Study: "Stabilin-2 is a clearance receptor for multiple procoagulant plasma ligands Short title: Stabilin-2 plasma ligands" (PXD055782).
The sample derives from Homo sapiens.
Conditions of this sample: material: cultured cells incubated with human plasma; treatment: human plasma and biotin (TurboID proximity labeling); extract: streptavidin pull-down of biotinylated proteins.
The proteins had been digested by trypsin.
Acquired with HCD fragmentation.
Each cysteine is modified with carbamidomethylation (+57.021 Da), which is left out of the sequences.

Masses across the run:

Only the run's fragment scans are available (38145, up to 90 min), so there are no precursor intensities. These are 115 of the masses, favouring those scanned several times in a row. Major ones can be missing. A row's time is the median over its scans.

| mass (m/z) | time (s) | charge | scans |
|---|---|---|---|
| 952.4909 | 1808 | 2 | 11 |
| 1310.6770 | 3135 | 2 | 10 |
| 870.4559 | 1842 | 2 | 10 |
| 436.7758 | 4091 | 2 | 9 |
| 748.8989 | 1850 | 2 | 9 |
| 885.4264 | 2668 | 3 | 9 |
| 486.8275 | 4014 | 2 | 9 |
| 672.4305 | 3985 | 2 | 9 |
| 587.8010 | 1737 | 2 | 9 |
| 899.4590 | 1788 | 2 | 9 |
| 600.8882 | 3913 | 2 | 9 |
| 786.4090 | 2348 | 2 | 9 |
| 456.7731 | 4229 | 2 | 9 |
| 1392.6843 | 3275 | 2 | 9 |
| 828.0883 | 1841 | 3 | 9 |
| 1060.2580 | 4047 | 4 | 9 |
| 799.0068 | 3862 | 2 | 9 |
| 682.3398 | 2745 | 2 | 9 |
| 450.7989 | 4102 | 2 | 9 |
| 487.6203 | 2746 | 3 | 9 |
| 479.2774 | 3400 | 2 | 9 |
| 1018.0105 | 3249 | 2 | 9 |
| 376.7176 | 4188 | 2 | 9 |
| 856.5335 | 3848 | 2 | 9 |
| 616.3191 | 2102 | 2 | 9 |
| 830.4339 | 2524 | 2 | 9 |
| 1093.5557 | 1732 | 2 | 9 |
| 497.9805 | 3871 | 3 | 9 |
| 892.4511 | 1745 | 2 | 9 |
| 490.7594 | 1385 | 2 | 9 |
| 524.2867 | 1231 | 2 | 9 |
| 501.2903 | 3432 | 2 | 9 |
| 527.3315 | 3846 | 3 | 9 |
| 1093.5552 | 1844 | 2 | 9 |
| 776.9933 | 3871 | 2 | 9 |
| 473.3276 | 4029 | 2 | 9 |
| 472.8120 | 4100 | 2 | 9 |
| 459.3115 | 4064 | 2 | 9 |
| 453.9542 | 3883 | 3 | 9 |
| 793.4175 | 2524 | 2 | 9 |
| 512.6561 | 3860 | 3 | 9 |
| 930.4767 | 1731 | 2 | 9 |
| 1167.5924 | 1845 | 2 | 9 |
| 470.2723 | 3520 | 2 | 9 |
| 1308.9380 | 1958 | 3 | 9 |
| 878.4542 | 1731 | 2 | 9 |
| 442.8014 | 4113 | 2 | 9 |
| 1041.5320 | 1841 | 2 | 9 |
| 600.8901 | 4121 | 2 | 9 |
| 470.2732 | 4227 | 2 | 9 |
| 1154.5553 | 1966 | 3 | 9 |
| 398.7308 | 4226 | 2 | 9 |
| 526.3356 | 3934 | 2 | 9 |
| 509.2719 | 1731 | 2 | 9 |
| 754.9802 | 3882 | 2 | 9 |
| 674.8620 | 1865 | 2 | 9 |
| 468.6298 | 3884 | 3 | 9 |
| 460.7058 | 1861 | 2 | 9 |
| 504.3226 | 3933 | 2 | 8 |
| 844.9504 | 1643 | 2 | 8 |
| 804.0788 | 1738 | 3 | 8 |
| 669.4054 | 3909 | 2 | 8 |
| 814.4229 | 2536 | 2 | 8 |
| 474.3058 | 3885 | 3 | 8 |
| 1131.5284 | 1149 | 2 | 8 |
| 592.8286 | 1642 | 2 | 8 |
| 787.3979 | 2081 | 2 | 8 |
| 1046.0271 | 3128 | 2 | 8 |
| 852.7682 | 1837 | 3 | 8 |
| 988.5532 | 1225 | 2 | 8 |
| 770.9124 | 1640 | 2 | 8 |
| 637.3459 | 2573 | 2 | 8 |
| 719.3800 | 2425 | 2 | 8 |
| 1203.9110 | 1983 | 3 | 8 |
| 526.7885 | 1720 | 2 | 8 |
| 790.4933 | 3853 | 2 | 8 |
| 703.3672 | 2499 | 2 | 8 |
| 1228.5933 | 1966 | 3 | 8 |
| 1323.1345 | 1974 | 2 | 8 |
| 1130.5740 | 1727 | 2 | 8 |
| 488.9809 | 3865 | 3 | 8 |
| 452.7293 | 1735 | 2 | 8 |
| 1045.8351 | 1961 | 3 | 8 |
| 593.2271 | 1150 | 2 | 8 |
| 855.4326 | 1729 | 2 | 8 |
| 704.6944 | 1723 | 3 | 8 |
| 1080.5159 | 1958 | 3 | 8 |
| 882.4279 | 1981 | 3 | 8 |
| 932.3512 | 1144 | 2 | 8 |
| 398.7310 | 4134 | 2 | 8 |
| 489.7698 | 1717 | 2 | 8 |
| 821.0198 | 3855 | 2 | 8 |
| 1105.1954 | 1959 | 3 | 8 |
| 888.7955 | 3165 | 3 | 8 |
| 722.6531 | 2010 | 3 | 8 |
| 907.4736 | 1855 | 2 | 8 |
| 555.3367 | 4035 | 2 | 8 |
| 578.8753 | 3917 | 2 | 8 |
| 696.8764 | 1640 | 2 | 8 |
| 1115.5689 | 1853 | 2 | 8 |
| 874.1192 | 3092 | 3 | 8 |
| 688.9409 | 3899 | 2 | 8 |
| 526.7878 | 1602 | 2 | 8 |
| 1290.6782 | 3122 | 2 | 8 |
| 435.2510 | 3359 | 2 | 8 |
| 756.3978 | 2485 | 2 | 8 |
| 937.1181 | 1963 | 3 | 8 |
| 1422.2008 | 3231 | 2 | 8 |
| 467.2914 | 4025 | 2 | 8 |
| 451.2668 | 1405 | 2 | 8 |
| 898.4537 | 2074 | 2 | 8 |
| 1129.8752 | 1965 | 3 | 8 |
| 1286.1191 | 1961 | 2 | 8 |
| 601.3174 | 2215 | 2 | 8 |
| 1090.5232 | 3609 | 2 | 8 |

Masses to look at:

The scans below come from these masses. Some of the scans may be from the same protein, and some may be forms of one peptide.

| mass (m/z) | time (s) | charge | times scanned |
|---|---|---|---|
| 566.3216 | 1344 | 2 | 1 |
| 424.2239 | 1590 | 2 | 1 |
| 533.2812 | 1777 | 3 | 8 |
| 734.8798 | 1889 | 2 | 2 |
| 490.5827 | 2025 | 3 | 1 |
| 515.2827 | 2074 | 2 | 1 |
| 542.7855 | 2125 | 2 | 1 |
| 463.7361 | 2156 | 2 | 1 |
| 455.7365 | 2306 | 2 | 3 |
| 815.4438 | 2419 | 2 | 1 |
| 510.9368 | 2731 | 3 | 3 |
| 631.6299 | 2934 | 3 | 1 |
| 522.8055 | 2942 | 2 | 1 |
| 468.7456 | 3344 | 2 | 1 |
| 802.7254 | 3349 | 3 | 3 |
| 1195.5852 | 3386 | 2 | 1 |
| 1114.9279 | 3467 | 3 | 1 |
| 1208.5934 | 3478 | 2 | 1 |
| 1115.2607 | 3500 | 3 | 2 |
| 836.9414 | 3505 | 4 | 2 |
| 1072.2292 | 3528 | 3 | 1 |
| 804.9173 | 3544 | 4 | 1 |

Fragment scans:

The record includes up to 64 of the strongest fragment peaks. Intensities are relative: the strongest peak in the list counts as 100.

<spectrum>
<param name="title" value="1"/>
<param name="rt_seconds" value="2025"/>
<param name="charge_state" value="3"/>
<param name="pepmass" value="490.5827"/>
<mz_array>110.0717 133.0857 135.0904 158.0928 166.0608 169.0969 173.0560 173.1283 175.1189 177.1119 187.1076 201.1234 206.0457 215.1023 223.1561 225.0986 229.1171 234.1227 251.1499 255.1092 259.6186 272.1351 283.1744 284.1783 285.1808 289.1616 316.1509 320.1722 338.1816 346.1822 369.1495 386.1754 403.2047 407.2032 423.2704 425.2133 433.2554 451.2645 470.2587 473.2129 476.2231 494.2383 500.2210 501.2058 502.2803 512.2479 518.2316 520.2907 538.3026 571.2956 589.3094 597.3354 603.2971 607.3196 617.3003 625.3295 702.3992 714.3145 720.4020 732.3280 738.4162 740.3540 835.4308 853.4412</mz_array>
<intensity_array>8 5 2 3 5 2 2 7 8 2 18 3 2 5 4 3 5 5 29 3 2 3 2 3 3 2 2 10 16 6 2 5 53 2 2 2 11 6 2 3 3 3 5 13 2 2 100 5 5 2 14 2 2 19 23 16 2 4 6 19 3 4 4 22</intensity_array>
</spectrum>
Labelled peaks: 110.0717: H immonium, 158.0928: y1-NH3, 173.0560: int N(+0.98)G, 173.1283: int SI-CO, 175.1189: y1, 187.1076: int DV-CO, 201.1234: int SI, 215.1023: int DV, 223.1561: a2, 225.0986: int HS, 229.1171: int ID, 251.1499: b2, 259.6186: y5++, 272.1351: y2-NH3, 289.1616: y2, 316.1509: int SID, 320.1722: b3-H2O, 338.1816: b3, 346.1822: y3, 386.1754: y4-NH3, 403.2047: y4, 407.2032: y12+++, 423.2704: a4, 425.2133: int HSIS, 433.2554: b4-H2O, 451.2645: b4, 501.2058: y5-NH3, 518.2316: y5, 520.2907: b5-H2O, 538.3026: b5, 597.3354: a6, 607.3196: b6-H2O, 617.3003: y6, 625.3295: b6, 714.3145: y7-H2O, 720.4020: b7-H2O, 732.3280: y7, 738.4162: b7, 835.4308: b8-H2O, 853.4412: b8
Proposed sequence: LHSISSIDVN(+0.98)GGNR (confidence 99%)

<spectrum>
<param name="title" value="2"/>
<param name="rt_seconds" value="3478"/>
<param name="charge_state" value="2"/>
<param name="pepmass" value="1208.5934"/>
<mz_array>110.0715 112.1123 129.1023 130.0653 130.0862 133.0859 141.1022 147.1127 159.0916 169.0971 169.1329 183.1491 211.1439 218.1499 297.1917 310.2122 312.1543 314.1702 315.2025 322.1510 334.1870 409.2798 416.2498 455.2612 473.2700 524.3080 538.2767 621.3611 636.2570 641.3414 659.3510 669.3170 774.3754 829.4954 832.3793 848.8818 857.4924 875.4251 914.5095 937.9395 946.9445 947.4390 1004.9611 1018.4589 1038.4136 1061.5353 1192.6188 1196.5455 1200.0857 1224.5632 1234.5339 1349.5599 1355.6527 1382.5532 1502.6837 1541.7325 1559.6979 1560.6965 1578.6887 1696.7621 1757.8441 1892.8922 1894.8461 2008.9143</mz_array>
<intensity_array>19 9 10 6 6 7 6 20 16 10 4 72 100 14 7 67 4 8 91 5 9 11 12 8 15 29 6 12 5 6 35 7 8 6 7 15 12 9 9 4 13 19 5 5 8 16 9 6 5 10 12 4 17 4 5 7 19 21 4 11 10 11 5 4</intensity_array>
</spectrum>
Labelled peaks: 110.0715: H immonium, 129.1023: y1-H2O, 130.0862: y1-NH3, 141.1022: int PA-CO, 147.1127: y1, 159.0916: W immonium, 169.0971: int PA, 183.1491: a2, 211.1439: b2, 218.1499: y2, 297.1917: y3-H2O, 310.2122: b3, 312.1543: int VDP, 314.1702: int VVD, 315.2025: y3, 334.1870: int PVH, 409.2798: b4, 416.2498: y4, 455.2612: y5-H2O, 473.2700: y5, 524.3080: b5, 538.2767: int PVHGF, 621.3611: b6, 641.3414: y6-H2O, 659.3510: y6, 669.3170: int PVHGFM, 774.3754: y7, 829.4954: a8, 848.8818: y14++, 857.4924: b8, 875.4251: y8, 914.5095: b9, 937.9395: y16-H2O++, 946.9445: y16++, 947.4390: y16++ M+1, 1192.6188: b11, 1200.0857: parent-NH3++, 1224.5632: y10, 1502.6837: y12, 1559.6979: y13, 1560.6965: y13 M+1, 1696.7621: y14, 1757.8441: b15, 1892.8922: y16
Proposed sequence: (+26.02)-AIVVDPVHGFMYWTDWGTPAK (confidence 85%)

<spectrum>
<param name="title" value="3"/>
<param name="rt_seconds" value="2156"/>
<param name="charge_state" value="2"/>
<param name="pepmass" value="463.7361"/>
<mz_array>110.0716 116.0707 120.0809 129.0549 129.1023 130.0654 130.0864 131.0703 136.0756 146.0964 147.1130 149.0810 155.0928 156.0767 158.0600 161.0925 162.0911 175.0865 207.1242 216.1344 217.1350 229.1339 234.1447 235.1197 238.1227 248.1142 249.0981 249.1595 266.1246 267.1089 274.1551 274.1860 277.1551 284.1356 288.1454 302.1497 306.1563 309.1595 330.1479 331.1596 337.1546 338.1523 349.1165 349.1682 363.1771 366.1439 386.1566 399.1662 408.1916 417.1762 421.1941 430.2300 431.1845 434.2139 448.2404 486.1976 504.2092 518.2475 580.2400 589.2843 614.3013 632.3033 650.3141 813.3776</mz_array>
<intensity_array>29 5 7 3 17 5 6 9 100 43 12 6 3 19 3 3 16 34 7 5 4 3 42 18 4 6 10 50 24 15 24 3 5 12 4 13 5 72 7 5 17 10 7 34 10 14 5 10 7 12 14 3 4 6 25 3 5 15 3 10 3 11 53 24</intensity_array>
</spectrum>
Labelled peaks: 129.1023: y1-H2O, 130.0864: y1-NH3, 136.0756: Y immonium, 147.1130: y1, 216.1344: y2-H2O, 234.1447: y2, 249.1595: a2, 277.1551: b2, 331.1596: y3-H2O, 349.1682: y3, 417.1762: int W(+15.99)VD, 430.2300: y4-H2O, 448.2404: y4, 504.2092: int W(+15.99)VDS, 580.2400: int YW(+15.99)VD, 632.3033: y5-H2O, 650.3141: y5, 813.3776: y6
Proposed sequence: LYW(+15.99)VDSK (confidence 90%)

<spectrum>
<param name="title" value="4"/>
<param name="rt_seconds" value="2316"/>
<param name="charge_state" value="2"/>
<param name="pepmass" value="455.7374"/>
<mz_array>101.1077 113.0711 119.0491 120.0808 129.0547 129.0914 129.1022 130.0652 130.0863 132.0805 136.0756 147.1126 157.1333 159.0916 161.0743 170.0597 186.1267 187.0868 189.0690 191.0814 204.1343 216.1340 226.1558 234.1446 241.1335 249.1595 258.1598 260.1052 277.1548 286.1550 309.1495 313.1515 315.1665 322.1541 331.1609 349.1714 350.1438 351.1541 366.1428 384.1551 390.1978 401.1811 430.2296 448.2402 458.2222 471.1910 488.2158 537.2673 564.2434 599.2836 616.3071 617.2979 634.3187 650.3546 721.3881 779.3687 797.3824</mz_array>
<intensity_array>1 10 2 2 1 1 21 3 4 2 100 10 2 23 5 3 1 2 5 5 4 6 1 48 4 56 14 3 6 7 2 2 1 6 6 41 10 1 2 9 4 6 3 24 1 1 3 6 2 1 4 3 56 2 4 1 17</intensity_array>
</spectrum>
Relative to scan 3, this peptide measures about 16.00 Da lighter. Recurring here: scan 3's b2, y1, y2, y3 and y4. Moved by the same mass: that scan's y5 to 634.3187, y6 to 797.3824.
Labelled peaks: 101.1077: K immonium, 129.1022: y1-H2O, 130.0863: y1-NH3, 136.0756: Y immonium, 147.1126: y1, 159.0916: W immonium, 216.1340: y2-H2O, 234.1446: y2, 249.1595: a2, 258.1598: int WV-CO, 277.1548: b2, 286.1550: int WV, 309.1495: y5-NH3++, 331.1609: y3-H2O, 349.1714: y3, 401.1811: int WVD, 430.2296: y4-H2O, 448.2402: y4, 488.2158: int WVDS, 564.2434: int YWVD, 616.3071: y5-H2O, 617.2979: y5-NH3, 634.3187: y5, 779.3687: y6-H2O, 797.3824: y6
Proposed sequence: LYWVDSK (confidence 99%)

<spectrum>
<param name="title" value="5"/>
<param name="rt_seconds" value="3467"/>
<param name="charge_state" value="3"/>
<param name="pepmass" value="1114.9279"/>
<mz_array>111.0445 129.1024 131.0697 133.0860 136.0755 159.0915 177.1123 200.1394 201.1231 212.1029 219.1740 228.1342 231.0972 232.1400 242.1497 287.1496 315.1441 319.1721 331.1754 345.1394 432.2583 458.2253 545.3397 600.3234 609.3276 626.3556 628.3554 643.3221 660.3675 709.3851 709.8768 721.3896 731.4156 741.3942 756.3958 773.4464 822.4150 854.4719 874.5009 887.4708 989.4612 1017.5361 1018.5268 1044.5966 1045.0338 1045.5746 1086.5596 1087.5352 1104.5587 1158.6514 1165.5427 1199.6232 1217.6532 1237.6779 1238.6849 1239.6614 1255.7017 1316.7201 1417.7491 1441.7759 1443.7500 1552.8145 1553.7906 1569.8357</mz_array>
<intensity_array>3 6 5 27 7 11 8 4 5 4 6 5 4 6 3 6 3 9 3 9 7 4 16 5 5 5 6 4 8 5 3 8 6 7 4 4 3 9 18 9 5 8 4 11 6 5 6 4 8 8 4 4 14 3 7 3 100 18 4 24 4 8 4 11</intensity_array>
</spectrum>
Labelled peaks: 136.0755: Y immonium, 159.0915: W immonium, 200.1394: int LN-CO, 201.1231: int SL, 212.1029: int PN, 228.1342: int LN, 231.0972: int TE, 232.1400: y2, 242.1497: int IQ, 287.1496: int QW-CO, 315.1441: int QW, 319.1721: y3, 345.1394: int TEN, 432.2583: y4, 458.2253: int TENI, 545.3397: y5, 600.3234: b12-H2O++, 609.3276: b12++, 626.3556: b7, 628.3554: y12++, 660.3675: y6, 709.3851: b14++, 721.3896: y13++, 741.3942: b8, 773.4464: y7, 822.4150: b16-NH3++, 854.4719: b9, 874.5009: y8, 887.4708: b17++, 1017.5361: b10, 1044.5966: y10, 1086.5596: b11-H2O, 1087.5352: b11-NH3, 1104.5587: b11, 1158.6514: y11, 1199.6232: b12-H2O, 1217.6532: b12, 1237.6779: y12-H2O, 1238.6849: y12-NH3, 1255.7017: y12, 1316.7201: b13, 1417.7491: b14, 1441.7759: y13, 1552.8145: y14-NH3, 1569.8357: y14
Proposed sequence: KGGLNGVDIYSLVTENIQWPNGITLDLLSGR (confidence 99%)

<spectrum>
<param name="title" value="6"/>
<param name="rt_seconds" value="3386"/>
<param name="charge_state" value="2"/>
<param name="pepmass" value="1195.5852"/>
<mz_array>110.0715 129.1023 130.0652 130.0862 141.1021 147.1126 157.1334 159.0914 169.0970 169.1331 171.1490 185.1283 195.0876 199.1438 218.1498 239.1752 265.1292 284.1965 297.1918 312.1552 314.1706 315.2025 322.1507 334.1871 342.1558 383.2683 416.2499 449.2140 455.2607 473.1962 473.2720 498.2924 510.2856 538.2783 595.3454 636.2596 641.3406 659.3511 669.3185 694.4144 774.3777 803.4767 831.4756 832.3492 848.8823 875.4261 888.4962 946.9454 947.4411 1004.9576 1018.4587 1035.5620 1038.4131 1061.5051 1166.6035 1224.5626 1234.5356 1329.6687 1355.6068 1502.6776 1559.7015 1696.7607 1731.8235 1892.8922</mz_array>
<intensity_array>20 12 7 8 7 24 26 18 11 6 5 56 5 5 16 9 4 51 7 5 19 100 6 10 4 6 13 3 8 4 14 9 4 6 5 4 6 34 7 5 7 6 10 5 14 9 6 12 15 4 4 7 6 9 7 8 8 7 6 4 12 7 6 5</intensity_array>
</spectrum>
Against scan 2, the neutral mass is about 26.02 Da lighter. Recurring here: scan 2's y8, y10, y12, y13, y14, y14++, y16 and y16++. Moved by the same mass: that scan's b2 to 185.1283, b3 to 284.1965, b4 to 383.2683, b5 to 498.2924, b6 to 595.3454.
Labelled peaks: 110.0715: H immonium, 129.1023: y1-H2O, 130.0862: y1-NH3, 141.1021: int PA-CO, 147.1126: y1, 157.1334: a2, 159.0914: W immonium, 169.0970: int PA, 171.1490: int VV-CO, 185.1283: b2, 195.0876: int HG, 199.1438: int VV, 218.1498: y2, 284.1965: b3, 297.1918: y3-H2O, 312.1552: int VDP, 314.1706: int VVD, 315.2025: y3, 334.1871: int PVH, 342.1558: int HGF, 383.2683: b4, 416.2499: y4, 449.2140: int DPVH, 455.2607: y5-H2O, 473.1962: int HGFM, 473.2720: y5, 498.2924: b5, 538.2783: int PVHGF, 595.3454: b6, 641.3406: y6-H2O, 659.3511: y6, 669.3185: int PVHGFM, 694.4144: b7, 774.3777: y7, 803.4767: a8, 831.4756: b8, 848.8823: y14++, 875.4261: y8, 888.4962: b9, 946.9454: y16++, 947.4411: y16++ M+1, 1035.5620: b10, 1061.5051: y9, 1166.6035: b11, 1224.5626: y10, 1329.6687: b12, 1355.6068: y11, 1502.6776: y12, 1559.7015: y13, 1696.7607: y14, 1731.8235: b15, 1892.8922: y16
Proposed sequence: AIVVDPVHGFMYWTDWGTPAK (confidence 99%)

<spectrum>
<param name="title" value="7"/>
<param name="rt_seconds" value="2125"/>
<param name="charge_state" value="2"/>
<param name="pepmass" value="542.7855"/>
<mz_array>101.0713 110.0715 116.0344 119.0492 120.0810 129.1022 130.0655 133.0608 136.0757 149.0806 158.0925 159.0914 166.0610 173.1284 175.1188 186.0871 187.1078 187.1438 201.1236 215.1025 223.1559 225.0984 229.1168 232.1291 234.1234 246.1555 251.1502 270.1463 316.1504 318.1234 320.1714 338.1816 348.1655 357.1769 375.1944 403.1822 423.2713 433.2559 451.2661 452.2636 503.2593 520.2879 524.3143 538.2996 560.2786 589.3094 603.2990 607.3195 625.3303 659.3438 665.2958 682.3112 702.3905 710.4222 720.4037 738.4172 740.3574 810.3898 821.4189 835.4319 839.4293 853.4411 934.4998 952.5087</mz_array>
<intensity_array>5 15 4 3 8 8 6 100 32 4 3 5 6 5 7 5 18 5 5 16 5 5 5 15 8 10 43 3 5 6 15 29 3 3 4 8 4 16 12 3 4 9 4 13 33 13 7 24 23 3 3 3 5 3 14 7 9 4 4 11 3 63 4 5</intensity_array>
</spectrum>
Relative to scan 1, the neutral mass is about 385.17 Da lighter. Shared peaks include scan 1's b2, b3, b4, b5, b6, b7 and b8. Shifted by that mass: that scan's y5 to 133.0608 (y1 here), y6 to 232.1291 (y2 here).
Labelled peaks: 110.0715: H immonium, 116.0344: y1-NH3, 133.0608: y1, 173.1284: int SI-CO, 201.1236: int SI, 215.1025: y2-NH3, 223.1559: a2, 225.0984: int HS, 229.1168: int ID, 232.1291: y2, 251.1502: b2, 316.1504: int SID, 320.1714: b3-H2O, 338.1816: b3, 403.1822: int SSID, 423.2713: a4, 433.2559: b4-H2O, 451.2661: b4, 520.2879: b5-H2O, 538.2996: b5, 607.3195: b6-H2O, 625.3303: b6, 710.4222: a7, 720.4037: b7-H2O, 738.4172: b7, 835.4319: b8-H2O, 853.4411: b8, 934.4998: b9-H2O, 952.5087: b9
Proposed sequence: LHSISSIDVN (confidence 99%)

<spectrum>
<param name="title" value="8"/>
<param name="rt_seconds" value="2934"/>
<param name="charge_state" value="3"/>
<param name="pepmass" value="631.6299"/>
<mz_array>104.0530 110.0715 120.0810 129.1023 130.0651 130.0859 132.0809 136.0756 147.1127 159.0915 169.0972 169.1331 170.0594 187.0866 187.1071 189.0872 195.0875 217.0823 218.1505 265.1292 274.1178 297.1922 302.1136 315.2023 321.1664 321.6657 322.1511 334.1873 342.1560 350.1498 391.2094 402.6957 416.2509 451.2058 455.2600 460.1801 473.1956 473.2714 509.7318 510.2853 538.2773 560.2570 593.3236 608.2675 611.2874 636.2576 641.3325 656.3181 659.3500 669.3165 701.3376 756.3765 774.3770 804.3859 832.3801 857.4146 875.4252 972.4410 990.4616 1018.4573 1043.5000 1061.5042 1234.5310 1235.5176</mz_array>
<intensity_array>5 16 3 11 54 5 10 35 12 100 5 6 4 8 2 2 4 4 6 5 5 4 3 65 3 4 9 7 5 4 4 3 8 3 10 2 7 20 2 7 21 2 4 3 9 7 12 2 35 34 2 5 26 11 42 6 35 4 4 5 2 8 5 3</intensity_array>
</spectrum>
Relative to scan 6, the neutral mass is about 497.29 Da lighter. Recurring here: scan 6's y2, y3, y4, y5, y6, y7, y8 and y9. Shifted by that mass: that scan's b8 to 334.1873 (b3 here), b9 to 391.2094 (b4 here), b10 to 538.2773 (b5 here), b11 to 669.3165 (b6 here), b12 to 832.3801 (b7 here).
Labelled peaks: 104.0530: M immonium, 110.0715: H immonium, 120.0810: F immonium, 129.1023: y1-H2O, 130.0859: y1-NH3, 136.0756: Y immonium, 147.1127: y1, 159.0915: W immonium, 169.0972: int PA, 169.1331: a2, 189.0872: int TD-CO, 195.0875: int HG, 217.0823: int TD, 218.1505: y2, 274.1178: int DW-CO, 297.1922: y3-H2O, 302.1136: int DW, 315.2023: y3, 321.6657: y6-NH3++, 334.1873: b3, 342.1560: int HGF, 350.1498: int YW, 391.2094: b4, 416.2509: y4, 455.2600: y5-H2O, 460.1801: int TDWG, 473.1956: int HGFM, 473.2714: y5, 509.7318: b8++, 510.2853: a5, 538.2773: b5, 560.2570: b9++, 659.3500: y6, 669.3165: b6, 774.3770: y7, 804.3859: a7, 832.3801: b7, 857.4146: y8-H2O, 875.4252: y8, 990.4616: a8, 1018.4573: b8, 1043.5000: y9-H2O, 1061.5042: y9, 1234.5310: b10
Proposed sequence: PVHGFMYWTDWGTPAK (confidence 99%)

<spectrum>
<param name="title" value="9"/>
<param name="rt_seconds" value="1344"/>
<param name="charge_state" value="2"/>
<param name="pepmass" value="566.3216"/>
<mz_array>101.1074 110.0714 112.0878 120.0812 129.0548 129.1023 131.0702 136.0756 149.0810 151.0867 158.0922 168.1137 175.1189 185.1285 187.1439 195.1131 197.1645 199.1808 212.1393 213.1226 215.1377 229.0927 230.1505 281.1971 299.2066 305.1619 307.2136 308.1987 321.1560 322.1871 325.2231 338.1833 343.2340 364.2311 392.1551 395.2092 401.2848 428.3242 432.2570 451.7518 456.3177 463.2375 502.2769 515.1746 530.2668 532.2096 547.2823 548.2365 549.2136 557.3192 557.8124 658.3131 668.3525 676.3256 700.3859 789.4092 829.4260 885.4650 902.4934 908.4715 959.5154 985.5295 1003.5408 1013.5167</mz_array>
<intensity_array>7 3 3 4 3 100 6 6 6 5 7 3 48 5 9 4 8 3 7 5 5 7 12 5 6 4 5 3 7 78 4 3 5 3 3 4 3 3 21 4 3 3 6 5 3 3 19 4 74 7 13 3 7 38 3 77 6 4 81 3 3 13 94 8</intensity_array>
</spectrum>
Labelled peaks: 101.1074: a1, 112.0878: R-NH3 immonium, 158.0922: y1-NH3, 175.1189: y1, 187.1439: int TI-CO, 212.1393: b2-H2O, 213.1226: b2-NH3, 215.1377: int TI, 230.1505: b2, 325.2231: b3-H2O, 343.2340: b3, 395.2092: y6++, 428.3242: a4, 432.2570: y3, 451.7518: y7++, 456.3177: b4, 502.2769: y8++, 547.2823: y4, 557.3192: parent-H2O++, 557.8124: parent-NH3++, 658.3131: y5-H2O, 676.3256: y5, 700.3859: b6, 789.4092: y6, 829.4260: b7, 885.4650: y7-NH3, 902.4934: y7, 985.5295: y8-H2O, 1003.5408: y8
Proposed sequence: KTILEDEKR (confidence 99%)

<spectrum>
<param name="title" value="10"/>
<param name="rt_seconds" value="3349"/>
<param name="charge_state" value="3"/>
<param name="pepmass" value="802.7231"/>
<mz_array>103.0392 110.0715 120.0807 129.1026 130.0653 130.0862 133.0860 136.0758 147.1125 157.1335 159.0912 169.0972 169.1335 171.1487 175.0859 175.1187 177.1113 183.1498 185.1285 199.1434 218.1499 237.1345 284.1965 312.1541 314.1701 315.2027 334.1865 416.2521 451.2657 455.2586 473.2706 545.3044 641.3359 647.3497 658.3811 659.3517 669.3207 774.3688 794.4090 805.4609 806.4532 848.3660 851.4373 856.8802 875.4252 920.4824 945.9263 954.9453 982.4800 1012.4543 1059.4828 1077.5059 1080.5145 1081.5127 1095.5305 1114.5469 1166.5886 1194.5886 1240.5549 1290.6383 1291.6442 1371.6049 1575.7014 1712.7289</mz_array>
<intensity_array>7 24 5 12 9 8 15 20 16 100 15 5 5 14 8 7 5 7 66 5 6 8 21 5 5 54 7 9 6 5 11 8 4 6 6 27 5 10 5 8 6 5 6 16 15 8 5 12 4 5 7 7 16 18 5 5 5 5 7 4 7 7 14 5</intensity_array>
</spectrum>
Compared with scan 6, the neutral mass is about 15.99 Da heavier. The peaks in common include that scan's y1, y2, y3, y4, y5, y6, y7 and y8. Moved by the same mass, divided by the ion's charge: that scan's y9 to 1077.5059, y10 to 1240.5549, y11 to 1371.6049, y13 to 1575.7014, y14++ to 856.8802.
Labelled peaks: 110.0715: H immonium, 120.0807: F immonium, 129.1026: y1-H2O, 130.0862: y1-NH3, 136.0758: Y immonium, 147.1125: y1, 157.1335: a2, 159.0912: W immonium, 169.0972: int PA, 171.1487: int VV-CO, 185.1285: b2, 199.1434: int VV, 218.1499: y2, 237.1345: int VH, 284.1965: b3, 312.1541: int VDP, 314.1701: int VVD, 315.2027: y3, 334.1865: int PVH, 416.2521: y4, 455.2586: y5-H2O, 473.2706: y5, 641.3359: y6-H2O, 659.3517: y6, 669.3207: int PVHGFM, 774.3688: y7, 848.3660: y14-NH3++, 856.8802: y14++, 875.4252: y8, 945.9263: y16-H2O++, 954.9453: y16++, 1012.4543: y17++, 1059.4828: y9-H2O, 1077.5059: y9, 1166.5886: b11, 1240.5549: y10, 1371.6049: y11, 1575.7014: y13
Proposed sequence: AIVVDPVHGFMYW(+15.99)TDWGTPAK (confidence 95%)

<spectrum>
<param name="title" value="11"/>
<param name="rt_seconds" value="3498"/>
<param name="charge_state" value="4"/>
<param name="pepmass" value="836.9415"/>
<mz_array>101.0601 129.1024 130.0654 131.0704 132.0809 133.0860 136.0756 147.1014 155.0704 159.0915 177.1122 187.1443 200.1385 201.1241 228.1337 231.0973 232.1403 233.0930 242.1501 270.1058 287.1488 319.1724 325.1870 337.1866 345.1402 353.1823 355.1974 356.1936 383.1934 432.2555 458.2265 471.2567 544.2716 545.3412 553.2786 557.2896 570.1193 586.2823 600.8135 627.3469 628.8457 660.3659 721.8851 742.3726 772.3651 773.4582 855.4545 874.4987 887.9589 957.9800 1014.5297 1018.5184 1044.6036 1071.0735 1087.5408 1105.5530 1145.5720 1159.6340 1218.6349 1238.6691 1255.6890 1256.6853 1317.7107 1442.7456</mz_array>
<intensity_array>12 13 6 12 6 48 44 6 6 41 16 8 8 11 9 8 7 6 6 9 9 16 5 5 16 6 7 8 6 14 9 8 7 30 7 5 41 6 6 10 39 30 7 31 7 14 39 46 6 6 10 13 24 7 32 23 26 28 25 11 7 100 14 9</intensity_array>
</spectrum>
Labelled peaks: 136.0756: Y immonium, 159.0915: W immonium, 200.1385: int NI-CO, 201.1241: int SL, 228.1337: int NI, 231.0973: int TE, 232.1403: y2, 242.1501: int IQ, 319.1724: y3, 345.1402: int TEN, 356.1936: int NIQ, 432.2555: y4, 458.2265: int TENI, 471.2567: b5, 544.2716: b11-H2O++, 545.3412: y5, 553.2786: b11++, 600.8135: b12-H2O++, 627.3469: b7, 660.3659: y6, 742.3726: b8, 773.4582: y7, 855.4545: b9, 874.4987: y8, 887.9589: b17++, 1018.5184: b10, 1044.6036: y10, 1087.5408: b11-H2O, 1105.5530: b11, 1218.6349: b12, 1238.6691: y12-NH3, 1255.6890: y12, 1256.6853: y12 M+1, 1317.7107: b13
Proposed sequence: KGGLN(+0.98)GVDIYSLVTENIQWPNGITLDLLSGR picked at isotope +1 (confidence 90%)

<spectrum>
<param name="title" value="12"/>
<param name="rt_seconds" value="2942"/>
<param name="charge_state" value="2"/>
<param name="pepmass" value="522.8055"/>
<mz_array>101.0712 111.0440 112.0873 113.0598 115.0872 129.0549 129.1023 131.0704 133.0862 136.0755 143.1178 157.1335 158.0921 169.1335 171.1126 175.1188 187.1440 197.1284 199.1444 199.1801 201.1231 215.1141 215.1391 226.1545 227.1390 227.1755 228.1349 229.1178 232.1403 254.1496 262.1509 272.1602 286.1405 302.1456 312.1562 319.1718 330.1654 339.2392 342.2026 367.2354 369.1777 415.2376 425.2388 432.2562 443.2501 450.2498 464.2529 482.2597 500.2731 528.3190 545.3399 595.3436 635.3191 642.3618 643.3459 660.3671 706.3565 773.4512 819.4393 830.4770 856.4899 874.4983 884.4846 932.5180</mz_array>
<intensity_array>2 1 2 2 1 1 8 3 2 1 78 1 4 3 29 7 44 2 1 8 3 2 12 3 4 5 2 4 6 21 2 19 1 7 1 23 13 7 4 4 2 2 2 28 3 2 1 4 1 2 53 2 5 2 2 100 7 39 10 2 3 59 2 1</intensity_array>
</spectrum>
Relative to scan 5, this peptide measures about 2298.17 Da lighter. Recurring here: scan 5's y2, y3, y4, y5, y6, y7 and y8.
Labelled peaks: 112.0873: R-NH3 immonium, 143.1178: a2, 158.0921: y1-NH3, 171.1126: b2, 175.1188: y1, 187.1440: int IT-CO, 197.1284: int IT-H2O, 199.1801: int LL-CO, 201.1231: int LS, 215.1141: y2-NH3, 215.1391: int IT, 227.1755: int LL, 229.1178: int LD, 232.1403: y2, 254.1496: b3-H2O, 272.1602: b3, 302.1456: y3-NH3, 312.1562: int TLD-H2O, 319.1718: y3, 330.1654: int TLD, 342.2026: int LDL, 367.2354: b4-H2O, 432.2562: y4, 443.2501: int ITLD, 482.2597: b5-H2O, 500.2731: b5, 528.3190: y5-NH3, 545.3399: y5, 595.3436: b6-H2O, 642.3618: y6-H2O, 643.3459: y6-NH3, 660.3671: y6, 773.4512: y7, 856.4899: y8-H2O, 874.4983: y8
Proposed sequence: GITLDLLSGR (confidence 99%)

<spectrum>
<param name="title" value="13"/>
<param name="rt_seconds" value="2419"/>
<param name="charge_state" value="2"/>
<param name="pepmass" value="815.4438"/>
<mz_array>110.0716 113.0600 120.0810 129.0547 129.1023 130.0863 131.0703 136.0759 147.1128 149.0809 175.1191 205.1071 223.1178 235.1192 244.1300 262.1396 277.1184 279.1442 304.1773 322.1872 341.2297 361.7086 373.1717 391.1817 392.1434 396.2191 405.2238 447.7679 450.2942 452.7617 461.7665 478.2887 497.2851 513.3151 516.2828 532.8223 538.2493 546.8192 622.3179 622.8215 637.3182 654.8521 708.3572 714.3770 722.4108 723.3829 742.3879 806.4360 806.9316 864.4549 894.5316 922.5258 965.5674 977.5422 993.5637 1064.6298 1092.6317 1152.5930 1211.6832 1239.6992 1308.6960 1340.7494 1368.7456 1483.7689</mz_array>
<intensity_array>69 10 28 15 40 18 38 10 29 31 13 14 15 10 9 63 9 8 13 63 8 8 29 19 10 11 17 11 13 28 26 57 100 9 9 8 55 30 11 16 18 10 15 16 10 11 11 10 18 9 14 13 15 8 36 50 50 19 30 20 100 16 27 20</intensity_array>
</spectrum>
Labelled peaks: 110.0716: H immonium, 120.0810: F immonium, 129.1023: y1-H2O, 130.0863: y1-NH3, 147.1128: y1, 235.1192: int HP, 244.1300: y2-H2O, 262.1396: y2, 277.1184: int FE, 322.1872: int LAH, 341.2297: b3, 373.1717: y3-H2O, 391.1817: y3, 392.1434: int FED, 396.2191: b7-H2O++, 405.2238: b7++, 450.2942: a4, 452.7617: b8-H2O++, 461.7665: b8++, 478.2887: b4, 497.2851: b9++, 516.2828: int PFSLA, 538.2493: y4, 546.8192: b10++, 637.3182: y5, 708.3572: y6, 722.4108: b6, 742.3879: b13++, 806.4360: parent-H2O++, 806.9316: parent-NH3++, 894.5316: a8, 922.5258: b8, 965.5674: a9, 993.5637: b9, 1064.6298: a10, 1092.6317: b10, 1152.5930: y10, 1239.6992: b11, 1340.7494: a12, 1368.7456: b12, 1483.7689: b13
Proposed sequence: RLAHPFSLAVFEDK (confidence 99%)

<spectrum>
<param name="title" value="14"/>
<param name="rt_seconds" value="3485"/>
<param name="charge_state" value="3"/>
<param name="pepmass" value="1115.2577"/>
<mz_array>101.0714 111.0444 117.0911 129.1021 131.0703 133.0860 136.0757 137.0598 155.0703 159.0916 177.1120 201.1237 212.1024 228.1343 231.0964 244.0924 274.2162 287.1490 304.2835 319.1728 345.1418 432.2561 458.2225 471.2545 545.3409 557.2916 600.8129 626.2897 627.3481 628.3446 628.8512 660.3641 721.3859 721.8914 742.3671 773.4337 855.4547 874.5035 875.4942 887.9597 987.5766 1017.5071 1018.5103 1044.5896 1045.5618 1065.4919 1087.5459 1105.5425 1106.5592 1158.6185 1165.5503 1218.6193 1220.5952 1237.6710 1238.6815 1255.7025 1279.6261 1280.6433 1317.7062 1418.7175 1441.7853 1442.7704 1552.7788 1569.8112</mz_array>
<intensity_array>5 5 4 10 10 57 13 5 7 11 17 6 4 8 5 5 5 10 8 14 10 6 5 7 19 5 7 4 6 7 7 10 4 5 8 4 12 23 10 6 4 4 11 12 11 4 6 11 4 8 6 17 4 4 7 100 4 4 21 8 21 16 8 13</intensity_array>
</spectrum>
Relative to scan 5, the neutral mass is about 0.99 Da heavier. The peaks in common include scan 5's y7, y8, y10, y12, y12++, y13, y13++ and y14. Shifted by that mass: scan 5's b7 to 627.3481, b8 to 742.3671, b9 to 855.4547, b10 to 1018.5103, b11 to 1105.5425.
Labelled peaks: 101.0714: Q immonium, 136.0757: Y immonium, 159.0916: W immonium, 201.1237: int SL, 212.1024: int PN, 228.1343: int NI, 231.0964: int TE, 244.0924: int EN, 319.1728: y3, 432.2561: y4, 458.2225: int TENI, 471.2545: b5, 545.3409: y5, 600.8129: b12-H2O++, 627.3481: b7, 628.3446: y12++, 628.8512: y12++ M+1, 660.3641: y6, 721.3859: y13++, 721.8914: y13++ M+1, 742.3671: b8, 773.4337: y7, 855.4547: b9, 874.5035: y8, 887.9597: b17++, 987.5766: y9, 1018.5103: b10, 1044.5896: y10, 1087.5459: b11-H2O, 1105.5425: b11, 1158.6185: y11, 1218.6193: b12, 1237.6710: y12-H2O, 1238.6815: y12-NH3, 1255.7025: y12, 1317.7062: b13, 1418.7175: b14, 1441.7853: y13, 1552.7788: y14-NH3, 1569.8112: y14
Proposed sequence: KGGLN(+0.98)GVDIYSLVTENIQWPNGITLDLLSGR (confidence 95%)

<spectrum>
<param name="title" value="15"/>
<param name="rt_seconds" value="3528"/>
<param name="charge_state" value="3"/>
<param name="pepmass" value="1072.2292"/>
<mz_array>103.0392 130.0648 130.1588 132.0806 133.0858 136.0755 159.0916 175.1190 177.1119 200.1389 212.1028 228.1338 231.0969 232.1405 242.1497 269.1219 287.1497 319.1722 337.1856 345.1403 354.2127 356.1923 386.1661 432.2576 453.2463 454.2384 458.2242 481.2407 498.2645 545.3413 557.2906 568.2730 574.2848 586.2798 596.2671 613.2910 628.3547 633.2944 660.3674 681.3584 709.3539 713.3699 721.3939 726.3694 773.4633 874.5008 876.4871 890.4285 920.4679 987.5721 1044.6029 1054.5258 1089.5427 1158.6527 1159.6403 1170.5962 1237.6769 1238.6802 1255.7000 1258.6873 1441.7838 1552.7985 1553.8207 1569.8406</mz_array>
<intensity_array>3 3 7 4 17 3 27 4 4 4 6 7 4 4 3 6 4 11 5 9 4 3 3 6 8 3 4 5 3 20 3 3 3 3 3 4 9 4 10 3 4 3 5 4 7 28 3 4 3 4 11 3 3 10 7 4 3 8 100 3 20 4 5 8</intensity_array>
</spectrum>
Relative to scan 5, the neutral mass is about 128.10 Da lighter. Shared peaks include scan 5's y8, y10, y11, y12, y12++, y13, y13++ and y14. Moved by the same mass: scan 5's b7 to 498.2645 (b6 here), b8 to 613.2910 (b7 here), b9 to 726.3694 (b8 here), b12 to 1089.5427 (b11 here).
Labelled peaks: 136.0755: Y immonium, 159.0916: W immonium, 175.1190: y1, 200.1389: a3, 212.1028: int PN, 228.1338: b3, 231.0969: int TE, 232.1405: y2, 242.1497: int IQ, 319.1722: y3, 345.1403: int TEN, 356.1923: int NIQ, 386.1661: int NGVD, 432.2576: y4, 458.2242: int TENI, 481.2407: b6-NH3, 498.2645: b6, 545.3413: y5, 596.2671: b7-NH3, 613.2910: b7, 628.3547: y12++, 660.3674: y6, 709.3539: b8-NH3, 721.3939: y13++, 726.3694: b8, 773.4633: y7, 874.5008: y8, 987.5721: y9, 1044.6029: y10, 1089.5427: b11, 1158.6527: y11, 1237.6769: y12-H2O, 1238.6802: y12-NH3, 1255.7000: y12, 1441.7838: y13, 1552.7985: y14-NH3, 1569.8406: y14
Proposed sequence: GGLNGVDIYSLVTENIQWPNGITLDLLSGR (confidence 99%)

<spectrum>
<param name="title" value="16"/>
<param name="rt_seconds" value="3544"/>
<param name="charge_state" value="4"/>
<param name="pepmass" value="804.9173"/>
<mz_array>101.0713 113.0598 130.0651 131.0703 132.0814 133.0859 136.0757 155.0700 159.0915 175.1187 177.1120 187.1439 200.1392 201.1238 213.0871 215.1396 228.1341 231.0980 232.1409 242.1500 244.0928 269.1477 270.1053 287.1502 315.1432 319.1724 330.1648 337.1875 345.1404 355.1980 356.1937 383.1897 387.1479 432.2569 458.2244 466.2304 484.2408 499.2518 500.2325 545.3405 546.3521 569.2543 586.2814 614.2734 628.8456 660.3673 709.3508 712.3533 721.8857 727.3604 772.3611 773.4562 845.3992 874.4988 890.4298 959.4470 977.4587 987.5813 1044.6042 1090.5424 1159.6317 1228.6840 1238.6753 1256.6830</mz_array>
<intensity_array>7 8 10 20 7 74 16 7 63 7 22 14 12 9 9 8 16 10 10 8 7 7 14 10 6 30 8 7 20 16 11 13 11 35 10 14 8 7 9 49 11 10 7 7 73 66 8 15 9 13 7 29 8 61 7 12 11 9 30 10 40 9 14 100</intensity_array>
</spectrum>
Labelled peaks: 101.0713: Q immonium, 136.0757: Y immonium, 159.0915: W immonium, 175.1187: y1, 187.1439: int IT-CO, 200.1392: a3, 201.1238: int SL, 213.0871: int TE-H2O, 215.1396: int IT, 228.1341: b3, 231.0980: int TE, 232.1409: y2, 242.1500: int IQ, 244.0928: int EN, 287.1502: int QW-CO, 315.1432: int QW, 319.1724: y3, 330.1648: int VTE, 345.1404: int TEN, 356.1937: int NIQ, 387.1479: int N(+0.98)GVD, 432.2569: y4, 458.2244: int TENI, 499.2518: b6, 545.3405: y5, 586.2814: a7, 614.2734: b7, 660.3673: y6, 709.3508: b8-H2O, 727.3604: b8, 773.4562: y7, 874.4988: y8, 890.4298: b9, 959.4470: b10-H2O, 977.4587: b10, 987.5813: y9, 1044.6042: y10, 1090.5424: b11, 1238.6753: y12-NH3
Proposed sequence: GGLN(+0.98)GVDIYSLVTENIQWPNGITLDLLSGR picked at isotope +1 (confidence 85%)

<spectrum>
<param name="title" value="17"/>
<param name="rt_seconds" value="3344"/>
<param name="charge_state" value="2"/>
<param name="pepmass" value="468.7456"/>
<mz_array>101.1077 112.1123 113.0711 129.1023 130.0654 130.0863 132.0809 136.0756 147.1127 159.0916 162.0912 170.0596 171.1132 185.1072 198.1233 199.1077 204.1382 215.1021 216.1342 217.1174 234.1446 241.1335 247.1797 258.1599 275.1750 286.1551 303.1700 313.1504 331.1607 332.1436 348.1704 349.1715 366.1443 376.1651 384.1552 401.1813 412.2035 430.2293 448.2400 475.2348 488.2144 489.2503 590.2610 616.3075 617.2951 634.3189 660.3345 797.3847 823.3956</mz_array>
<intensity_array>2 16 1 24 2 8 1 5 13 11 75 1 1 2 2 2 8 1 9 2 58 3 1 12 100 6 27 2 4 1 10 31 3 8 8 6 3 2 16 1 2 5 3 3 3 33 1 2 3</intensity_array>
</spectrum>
Relative to scan 4, this peptide measures about 26.02 Da heavier. The peaks in common include that scan's y1, y2, y3, y4, y5 and y6. Shifted by that mass: scan 4's b2 to 303.1700.
Labelled peaks: 101.1077: K immonium, 112.1123: a1, 129.1023: y1-H2O, 130.0863: y1-NH3, 136.0756: Y immonium, 147.1127: y1, 159.0916: W immonium, 215.1021: int VD, 216.1342: y2-H2O, 217.1174: y2-NH3, 234.1446: y2, 258.1599: int WV-CO, 275.1750: a2, 286.1551: int WV, 303.1700: b2, 331.1607: y3-H2O, 332.1436: y3-NH3, 349.1715: y3, 401.1813: int WVD, 430.2293: y4-H2O, 448.2400: y4, 488.2144: int WVDS, 489.2503: b3, 616.3075: y5-H2O, 617.2951: y5-NH3, 634.3189: y5, 797.3847: y6
Proposed sequence: (+26.02)-LYWVDSK (confidence 85%)

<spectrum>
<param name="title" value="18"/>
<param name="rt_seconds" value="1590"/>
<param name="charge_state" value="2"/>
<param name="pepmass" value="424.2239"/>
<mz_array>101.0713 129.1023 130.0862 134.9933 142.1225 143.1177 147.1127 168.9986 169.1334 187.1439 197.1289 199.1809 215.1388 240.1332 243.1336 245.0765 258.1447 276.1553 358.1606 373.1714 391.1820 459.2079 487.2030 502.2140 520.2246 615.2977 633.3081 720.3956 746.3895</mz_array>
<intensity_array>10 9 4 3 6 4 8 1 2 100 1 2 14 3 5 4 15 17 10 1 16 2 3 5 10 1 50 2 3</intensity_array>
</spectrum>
Labelled peaks: 129.1023: y1-H2O, 130.0862: y1-NH3, 147.1127: y1, 187.1439: a2, 197.1289: b2-H2O, 215.1388: b2, 243.1336: int LE, 245.0765: int ED, 258.1447: y2-H2O, 276.1553: y2, 358.1606: int LED, 373.1714: y3-H2O, 391.1820: y3, 487.2030: int LEDE, 502.2140: y4-H2O, 520.2246: y4, 615.2977: y5-H2O, 633.3081: y5, 746.3895: y6
Proposed sequence: TILEDEK (confidence 99%)

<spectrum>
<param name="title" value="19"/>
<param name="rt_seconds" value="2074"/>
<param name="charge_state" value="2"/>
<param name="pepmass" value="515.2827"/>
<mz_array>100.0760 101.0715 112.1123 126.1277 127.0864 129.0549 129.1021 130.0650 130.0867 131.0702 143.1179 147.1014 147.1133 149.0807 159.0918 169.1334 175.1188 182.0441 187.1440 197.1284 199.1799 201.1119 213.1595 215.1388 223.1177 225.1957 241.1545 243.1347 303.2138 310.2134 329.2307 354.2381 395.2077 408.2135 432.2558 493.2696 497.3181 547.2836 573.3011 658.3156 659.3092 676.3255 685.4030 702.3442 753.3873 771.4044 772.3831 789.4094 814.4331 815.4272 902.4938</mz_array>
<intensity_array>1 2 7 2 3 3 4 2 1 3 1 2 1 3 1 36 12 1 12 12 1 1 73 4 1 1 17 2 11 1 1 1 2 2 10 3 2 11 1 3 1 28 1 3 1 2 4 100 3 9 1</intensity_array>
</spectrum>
Against scan 9, the neutral mass is about 102.08 Da lighter. Recurring here: scan 9's y1, y3, y4, y5, y6, y6++ and y7. Moved by the same mass: that scan's b3 to 241.1545 (b2 here), b4 to 354.2381 (b3 here).
Labelled peaks: 100.0760: a1, 175.1188: y1, 213.1595: a2, 215.1388: int LE-CO, 241.1545: b2, 243.1347: int LE, 303.2138: y2, 354.2381: b3, 395.2077: y6++, 432.2558: y3, 547.2836: y4, 658.3156: y5-H2O, 676.3255: y5, 771.4044: y6-H2O, 772.3831: y6-NH3, 789.4094: y6, 902.4938: y7
Proposed sequence: (+26.02)-TILEDEKR (confidence 80%)

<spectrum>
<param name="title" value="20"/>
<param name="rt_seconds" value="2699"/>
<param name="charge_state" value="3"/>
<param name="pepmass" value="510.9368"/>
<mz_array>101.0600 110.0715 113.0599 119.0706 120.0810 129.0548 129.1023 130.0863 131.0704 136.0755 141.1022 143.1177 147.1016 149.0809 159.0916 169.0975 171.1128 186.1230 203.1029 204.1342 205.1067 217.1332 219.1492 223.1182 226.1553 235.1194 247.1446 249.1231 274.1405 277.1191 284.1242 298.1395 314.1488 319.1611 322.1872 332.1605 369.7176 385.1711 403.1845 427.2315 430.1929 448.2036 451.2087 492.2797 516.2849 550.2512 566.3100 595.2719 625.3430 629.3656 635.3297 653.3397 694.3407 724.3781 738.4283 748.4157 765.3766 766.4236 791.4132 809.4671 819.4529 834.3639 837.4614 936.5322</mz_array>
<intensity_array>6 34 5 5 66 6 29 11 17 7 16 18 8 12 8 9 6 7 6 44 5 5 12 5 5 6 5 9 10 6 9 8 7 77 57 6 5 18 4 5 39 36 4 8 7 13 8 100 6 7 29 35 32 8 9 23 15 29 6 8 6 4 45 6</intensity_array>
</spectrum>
Labelled peaks: no ion series assigned
Proposed sequence: unidentified

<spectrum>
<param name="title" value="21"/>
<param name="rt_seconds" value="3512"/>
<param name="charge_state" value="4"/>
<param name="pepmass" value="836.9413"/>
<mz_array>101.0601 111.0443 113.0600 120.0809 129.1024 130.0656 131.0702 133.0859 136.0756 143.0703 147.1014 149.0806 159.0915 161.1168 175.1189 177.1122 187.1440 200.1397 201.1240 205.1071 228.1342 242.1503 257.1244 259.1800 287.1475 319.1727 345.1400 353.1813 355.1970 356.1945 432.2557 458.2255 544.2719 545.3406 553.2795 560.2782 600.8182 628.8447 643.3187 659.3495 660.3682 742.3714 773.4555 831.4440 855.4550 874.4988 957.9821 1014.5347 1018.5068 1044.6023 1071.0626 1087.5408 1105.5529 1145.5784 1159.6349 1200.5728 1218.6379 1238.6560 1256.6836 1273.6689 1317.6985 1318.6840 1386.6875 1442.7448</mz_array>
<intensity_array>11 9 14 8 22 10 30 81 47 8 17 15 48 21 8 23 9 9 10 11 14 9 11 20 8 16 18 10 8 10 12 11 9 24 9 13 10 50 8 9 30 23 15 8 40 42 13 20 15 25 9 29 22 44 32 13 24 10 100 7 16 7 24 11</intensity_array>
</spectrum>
Labelled peaks: 136.0756: Y immonium, 159.0915: W immonium, 175.1189: y1, 228.1342: int GGL, 319.1727: y3, 345.1400: int TEN, 356.1945: int NIQ, 432.2557: y4, 458.2255: int TENI, 544.2719: b11-H2O++, 545.3406: y5, 553.2795: b11++, 600.8182: b12-H2O++, 659.3495: b13++, 660.3682: y6, 742.3714: b8, 773.4555: y7, 855.4550: b9, 874.4988: y8, 1044.6023: y10, 1087.5408: b11-H2O, 1105.5529: b11, 1218.6379: b12, 1317.6985: b13
Proposed sequence: KGGLN(+0.98)GVDIYSLVTENIQWPNGITLDLLSGR picked at isotope +1 (confidence 90%)

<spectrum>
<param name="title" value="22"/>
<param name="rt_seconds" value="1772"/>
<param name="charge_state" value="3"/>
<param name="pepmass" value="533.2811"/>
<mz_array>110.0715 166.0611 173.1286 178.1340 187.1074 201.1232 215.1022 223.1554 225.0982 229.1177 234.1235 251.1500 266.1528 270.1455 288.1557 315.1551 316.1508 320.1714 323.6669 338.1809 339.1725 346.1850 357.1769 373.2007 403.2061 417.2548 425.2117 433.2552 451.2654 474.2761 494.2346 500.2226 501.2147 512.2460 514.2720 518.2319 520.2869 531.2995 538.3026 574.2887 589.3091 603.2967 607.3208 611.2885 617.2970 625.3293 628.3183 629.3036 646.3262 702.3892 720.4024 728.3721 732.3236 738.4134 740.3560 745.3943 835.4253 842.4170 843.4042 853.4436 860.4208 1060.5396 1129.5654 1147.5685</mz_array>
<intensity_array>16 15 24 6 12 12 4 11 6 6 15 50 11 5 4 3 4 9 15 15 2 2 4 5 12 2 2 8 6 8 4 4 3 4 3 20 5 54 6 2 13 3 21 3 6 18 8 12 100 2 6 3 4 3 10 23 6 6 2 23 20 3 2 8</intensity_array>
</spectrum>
Relative to scan 1, the neutral mass is about 128.10 Da heavier. Shared peaks include that scan's b2, b3, b4, b5, b6, b7 and b8. Shifted by that mass, divided by the ion's charge: that scan's y2 to 417.2548 (y3 here), y3 to 474.2761 (y4 here), y4 to 531.2995 (y5 here), y5 to 646.3262 (y6 here), y5++ to 323.6669 (y6++ here).
Labelled peaks: 110.0715: H immonium, 173.1286: int SI-CO, 187.1074: int DV-CO, 201.1232: int SI, 215.1022: int DV, 223.1554: a2, 225.0982: int HS, 229.1177: int ID, 251.1500: b2, 266.1528: y5++, 270.1455: int SIS-H2O, 288.1557: int SIS, 315.1551: y6-NH3++, 316.1508: int SID, 320.1714: b3-H2O, 323.6669: y6++, 338.1809: b3, 373.2007: y7++, 417.2548: y3, 425.2117: int HSIS, 433.2552: b4-H2O, 451.2654: b4, 474.2761: y4, 514.2720: y5-NH3, 520.2869: b5-H2O, 531.2995: y5, 538.3026: b5, 574.2887: y11++, 607.3208: b6-H2O, 625.3293: b6, 629.3036: y6-NH3, 646.3262: y6, 720.4024: b7-H2O, 728.3721: y7-NH3, 738.4134: b7, 745.3943: y7, 835.4253: b8-H2O, 842.4170: y8-H2O, 853.4436: b8, 860.4208: y8, 1060.5396: y10, 1129.5654: y11-H2O, 1147.5685: y11
Proposed sequence: LHSISSIDVN(+0.98)GGNRK (confidence 99%)

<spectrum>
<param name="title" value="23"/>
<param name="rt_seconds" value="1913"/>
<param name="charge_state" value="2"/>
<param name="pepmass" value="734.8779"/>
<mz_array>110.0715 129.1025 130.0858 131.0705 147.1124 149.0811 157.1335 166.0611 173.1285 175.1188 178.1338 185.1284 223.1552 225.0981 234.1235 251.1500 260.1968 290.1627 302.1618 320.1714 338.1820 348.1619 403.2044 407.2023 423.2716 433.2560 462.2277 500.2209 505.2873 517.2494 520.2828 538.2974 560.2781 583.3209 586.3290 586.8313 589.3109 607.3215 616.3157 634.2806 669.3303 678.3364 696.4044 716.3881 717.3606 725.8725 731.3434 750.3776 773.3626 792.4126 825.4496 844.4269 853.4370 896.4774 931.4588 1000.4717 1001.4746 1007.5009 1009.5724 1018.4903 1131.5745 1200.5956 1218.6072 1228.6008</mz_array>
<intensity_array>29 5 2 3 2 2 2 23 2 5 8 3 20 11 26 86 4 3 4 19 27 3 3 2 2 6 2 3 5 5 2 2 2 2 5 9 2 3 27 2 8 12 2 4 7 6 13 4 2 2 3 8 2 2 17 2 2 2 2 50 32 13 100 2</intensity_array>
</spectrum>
Against scan 1, this peptide measures about 0.99 Da lighter. The peaks in common include that scan's b2, b3, b5, b8, y1 and y4. Moved by the same mass: scan 1's y5 to 517.2494, y6 to 616.3157, y7 to 731.3434.
Labelled peaks: 110.0715: H immonium, 175.1188: y1, 223.1552: a2, 225.0981: int HS, 251.1500: b2, 320.1714: b3-H2O, 338.1820: b3, 403.2044: y4, 433.2560: b4-H2O, 500.2209: y5-NH3, 517.2494: y5, 520.2828: b5-H2O, 538.2974: b5, 607.3215: b6-H2O, 616.3157: y6, 669.3303: y13-H2O++, 678.3364: y13++, 725.8725: parent-H2O++, 731.3434: y7, 825.4496: a8, 844.4269: y8, 853.4370: b8, 931.4588: y9, 1000.4717: y10-H2O, 1001.4746: y10-H2O M+1, 1018.4903: y10, 1131.5745: y11, 1200.5956: y12-H2O, 1218.6072: y12
Proposed sequence: LHSISSIDVNGGNR (confidence 99%)

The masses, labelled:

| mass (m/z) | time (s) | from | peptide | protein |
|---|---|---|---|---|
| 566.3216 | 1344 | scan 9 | KTILEDEKR | LDLR |
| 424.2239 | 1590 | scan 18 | TILEDEK | LDLR |
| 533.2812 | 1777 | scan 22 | LHSISSIDVN(+0.98)GGNRK | LDLR |
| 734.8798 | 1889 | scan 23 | LHSISSIDVNGGNR | LDLR |
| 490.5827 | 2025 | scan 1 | LHSISSIDVN(+0.98)GGNR | LDLR |
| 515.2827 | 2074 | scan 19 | (+26.02)-TILEDEKR (uncertain) | LDLR, if the peptide is right |
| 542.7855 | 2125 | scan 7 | LHSISSIDVN | LDLR |
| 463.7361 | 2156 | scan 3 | LYW(+15.99)VDSK | LDLR (or a close relative) |
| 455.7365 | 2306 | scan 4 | LYWVDSK | LDLR (or a close relative) |
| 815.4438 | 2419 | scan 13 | RLAHPFSLAVFEDK | LDLR |
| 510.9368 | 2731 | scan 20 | unknown | - |
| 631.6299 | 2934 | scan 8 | PVHGFMYWTDWGTPAK | LDLR |
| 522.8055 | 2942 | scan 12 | GITLDLLSGR | LDLR |
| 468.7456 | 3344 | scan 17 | (+26.02)-LYWVDSK | LDLR (or a close relative) |
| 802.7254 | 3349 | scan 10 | AIVVDPVHGFMYW(+15.99)TDWGTPAK | LDLR |
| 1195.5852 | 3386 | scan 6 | AIVVDPVHGFMYWTDWGTPAK | LDLR |
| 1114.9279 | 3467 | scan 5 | KGGLNGVDIYSLVTENIQWPNGITLDLLSGR | LDLR |
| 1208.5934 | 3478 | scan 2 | (+26.02)-AIVVDPVHGFMYWTDWGTPAK | LDLR |
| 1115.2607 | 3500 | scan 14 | KGGLN(+0.98)GVDIYSLVTENIQWPNGITLDLLSGR | LDLR |
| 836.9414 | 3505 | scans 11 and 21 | KGGLN(+0.98)GVDIYSLVTENIQWPNGITLDLLSGR picked at isotope +1 | LDLR |
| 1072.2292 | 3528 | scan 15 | GGLNGVDIYSLVTENIQWPNGITLDLLSGR | LDLR |
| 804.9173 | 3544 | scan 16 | GGLN(+0.98)GVDIYSLVTENIQWPNGITLDLLSGR picked at isotope +1 | LDLR |

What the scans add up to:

- Scans 1, 2, 3, 4, 5, 6, 7, 8, 9, 10, 11, 12, 13, 14, 15, 16, 17, 18, 21, 22 and 23: 12 peptides of Low-density lipoprotein receptor (LDLR, P01130). These scans cover residues 521-541 and 544-617 of its 860 residues. 1 of the peptides could also come from a close relative. Scan 19 may belong here too.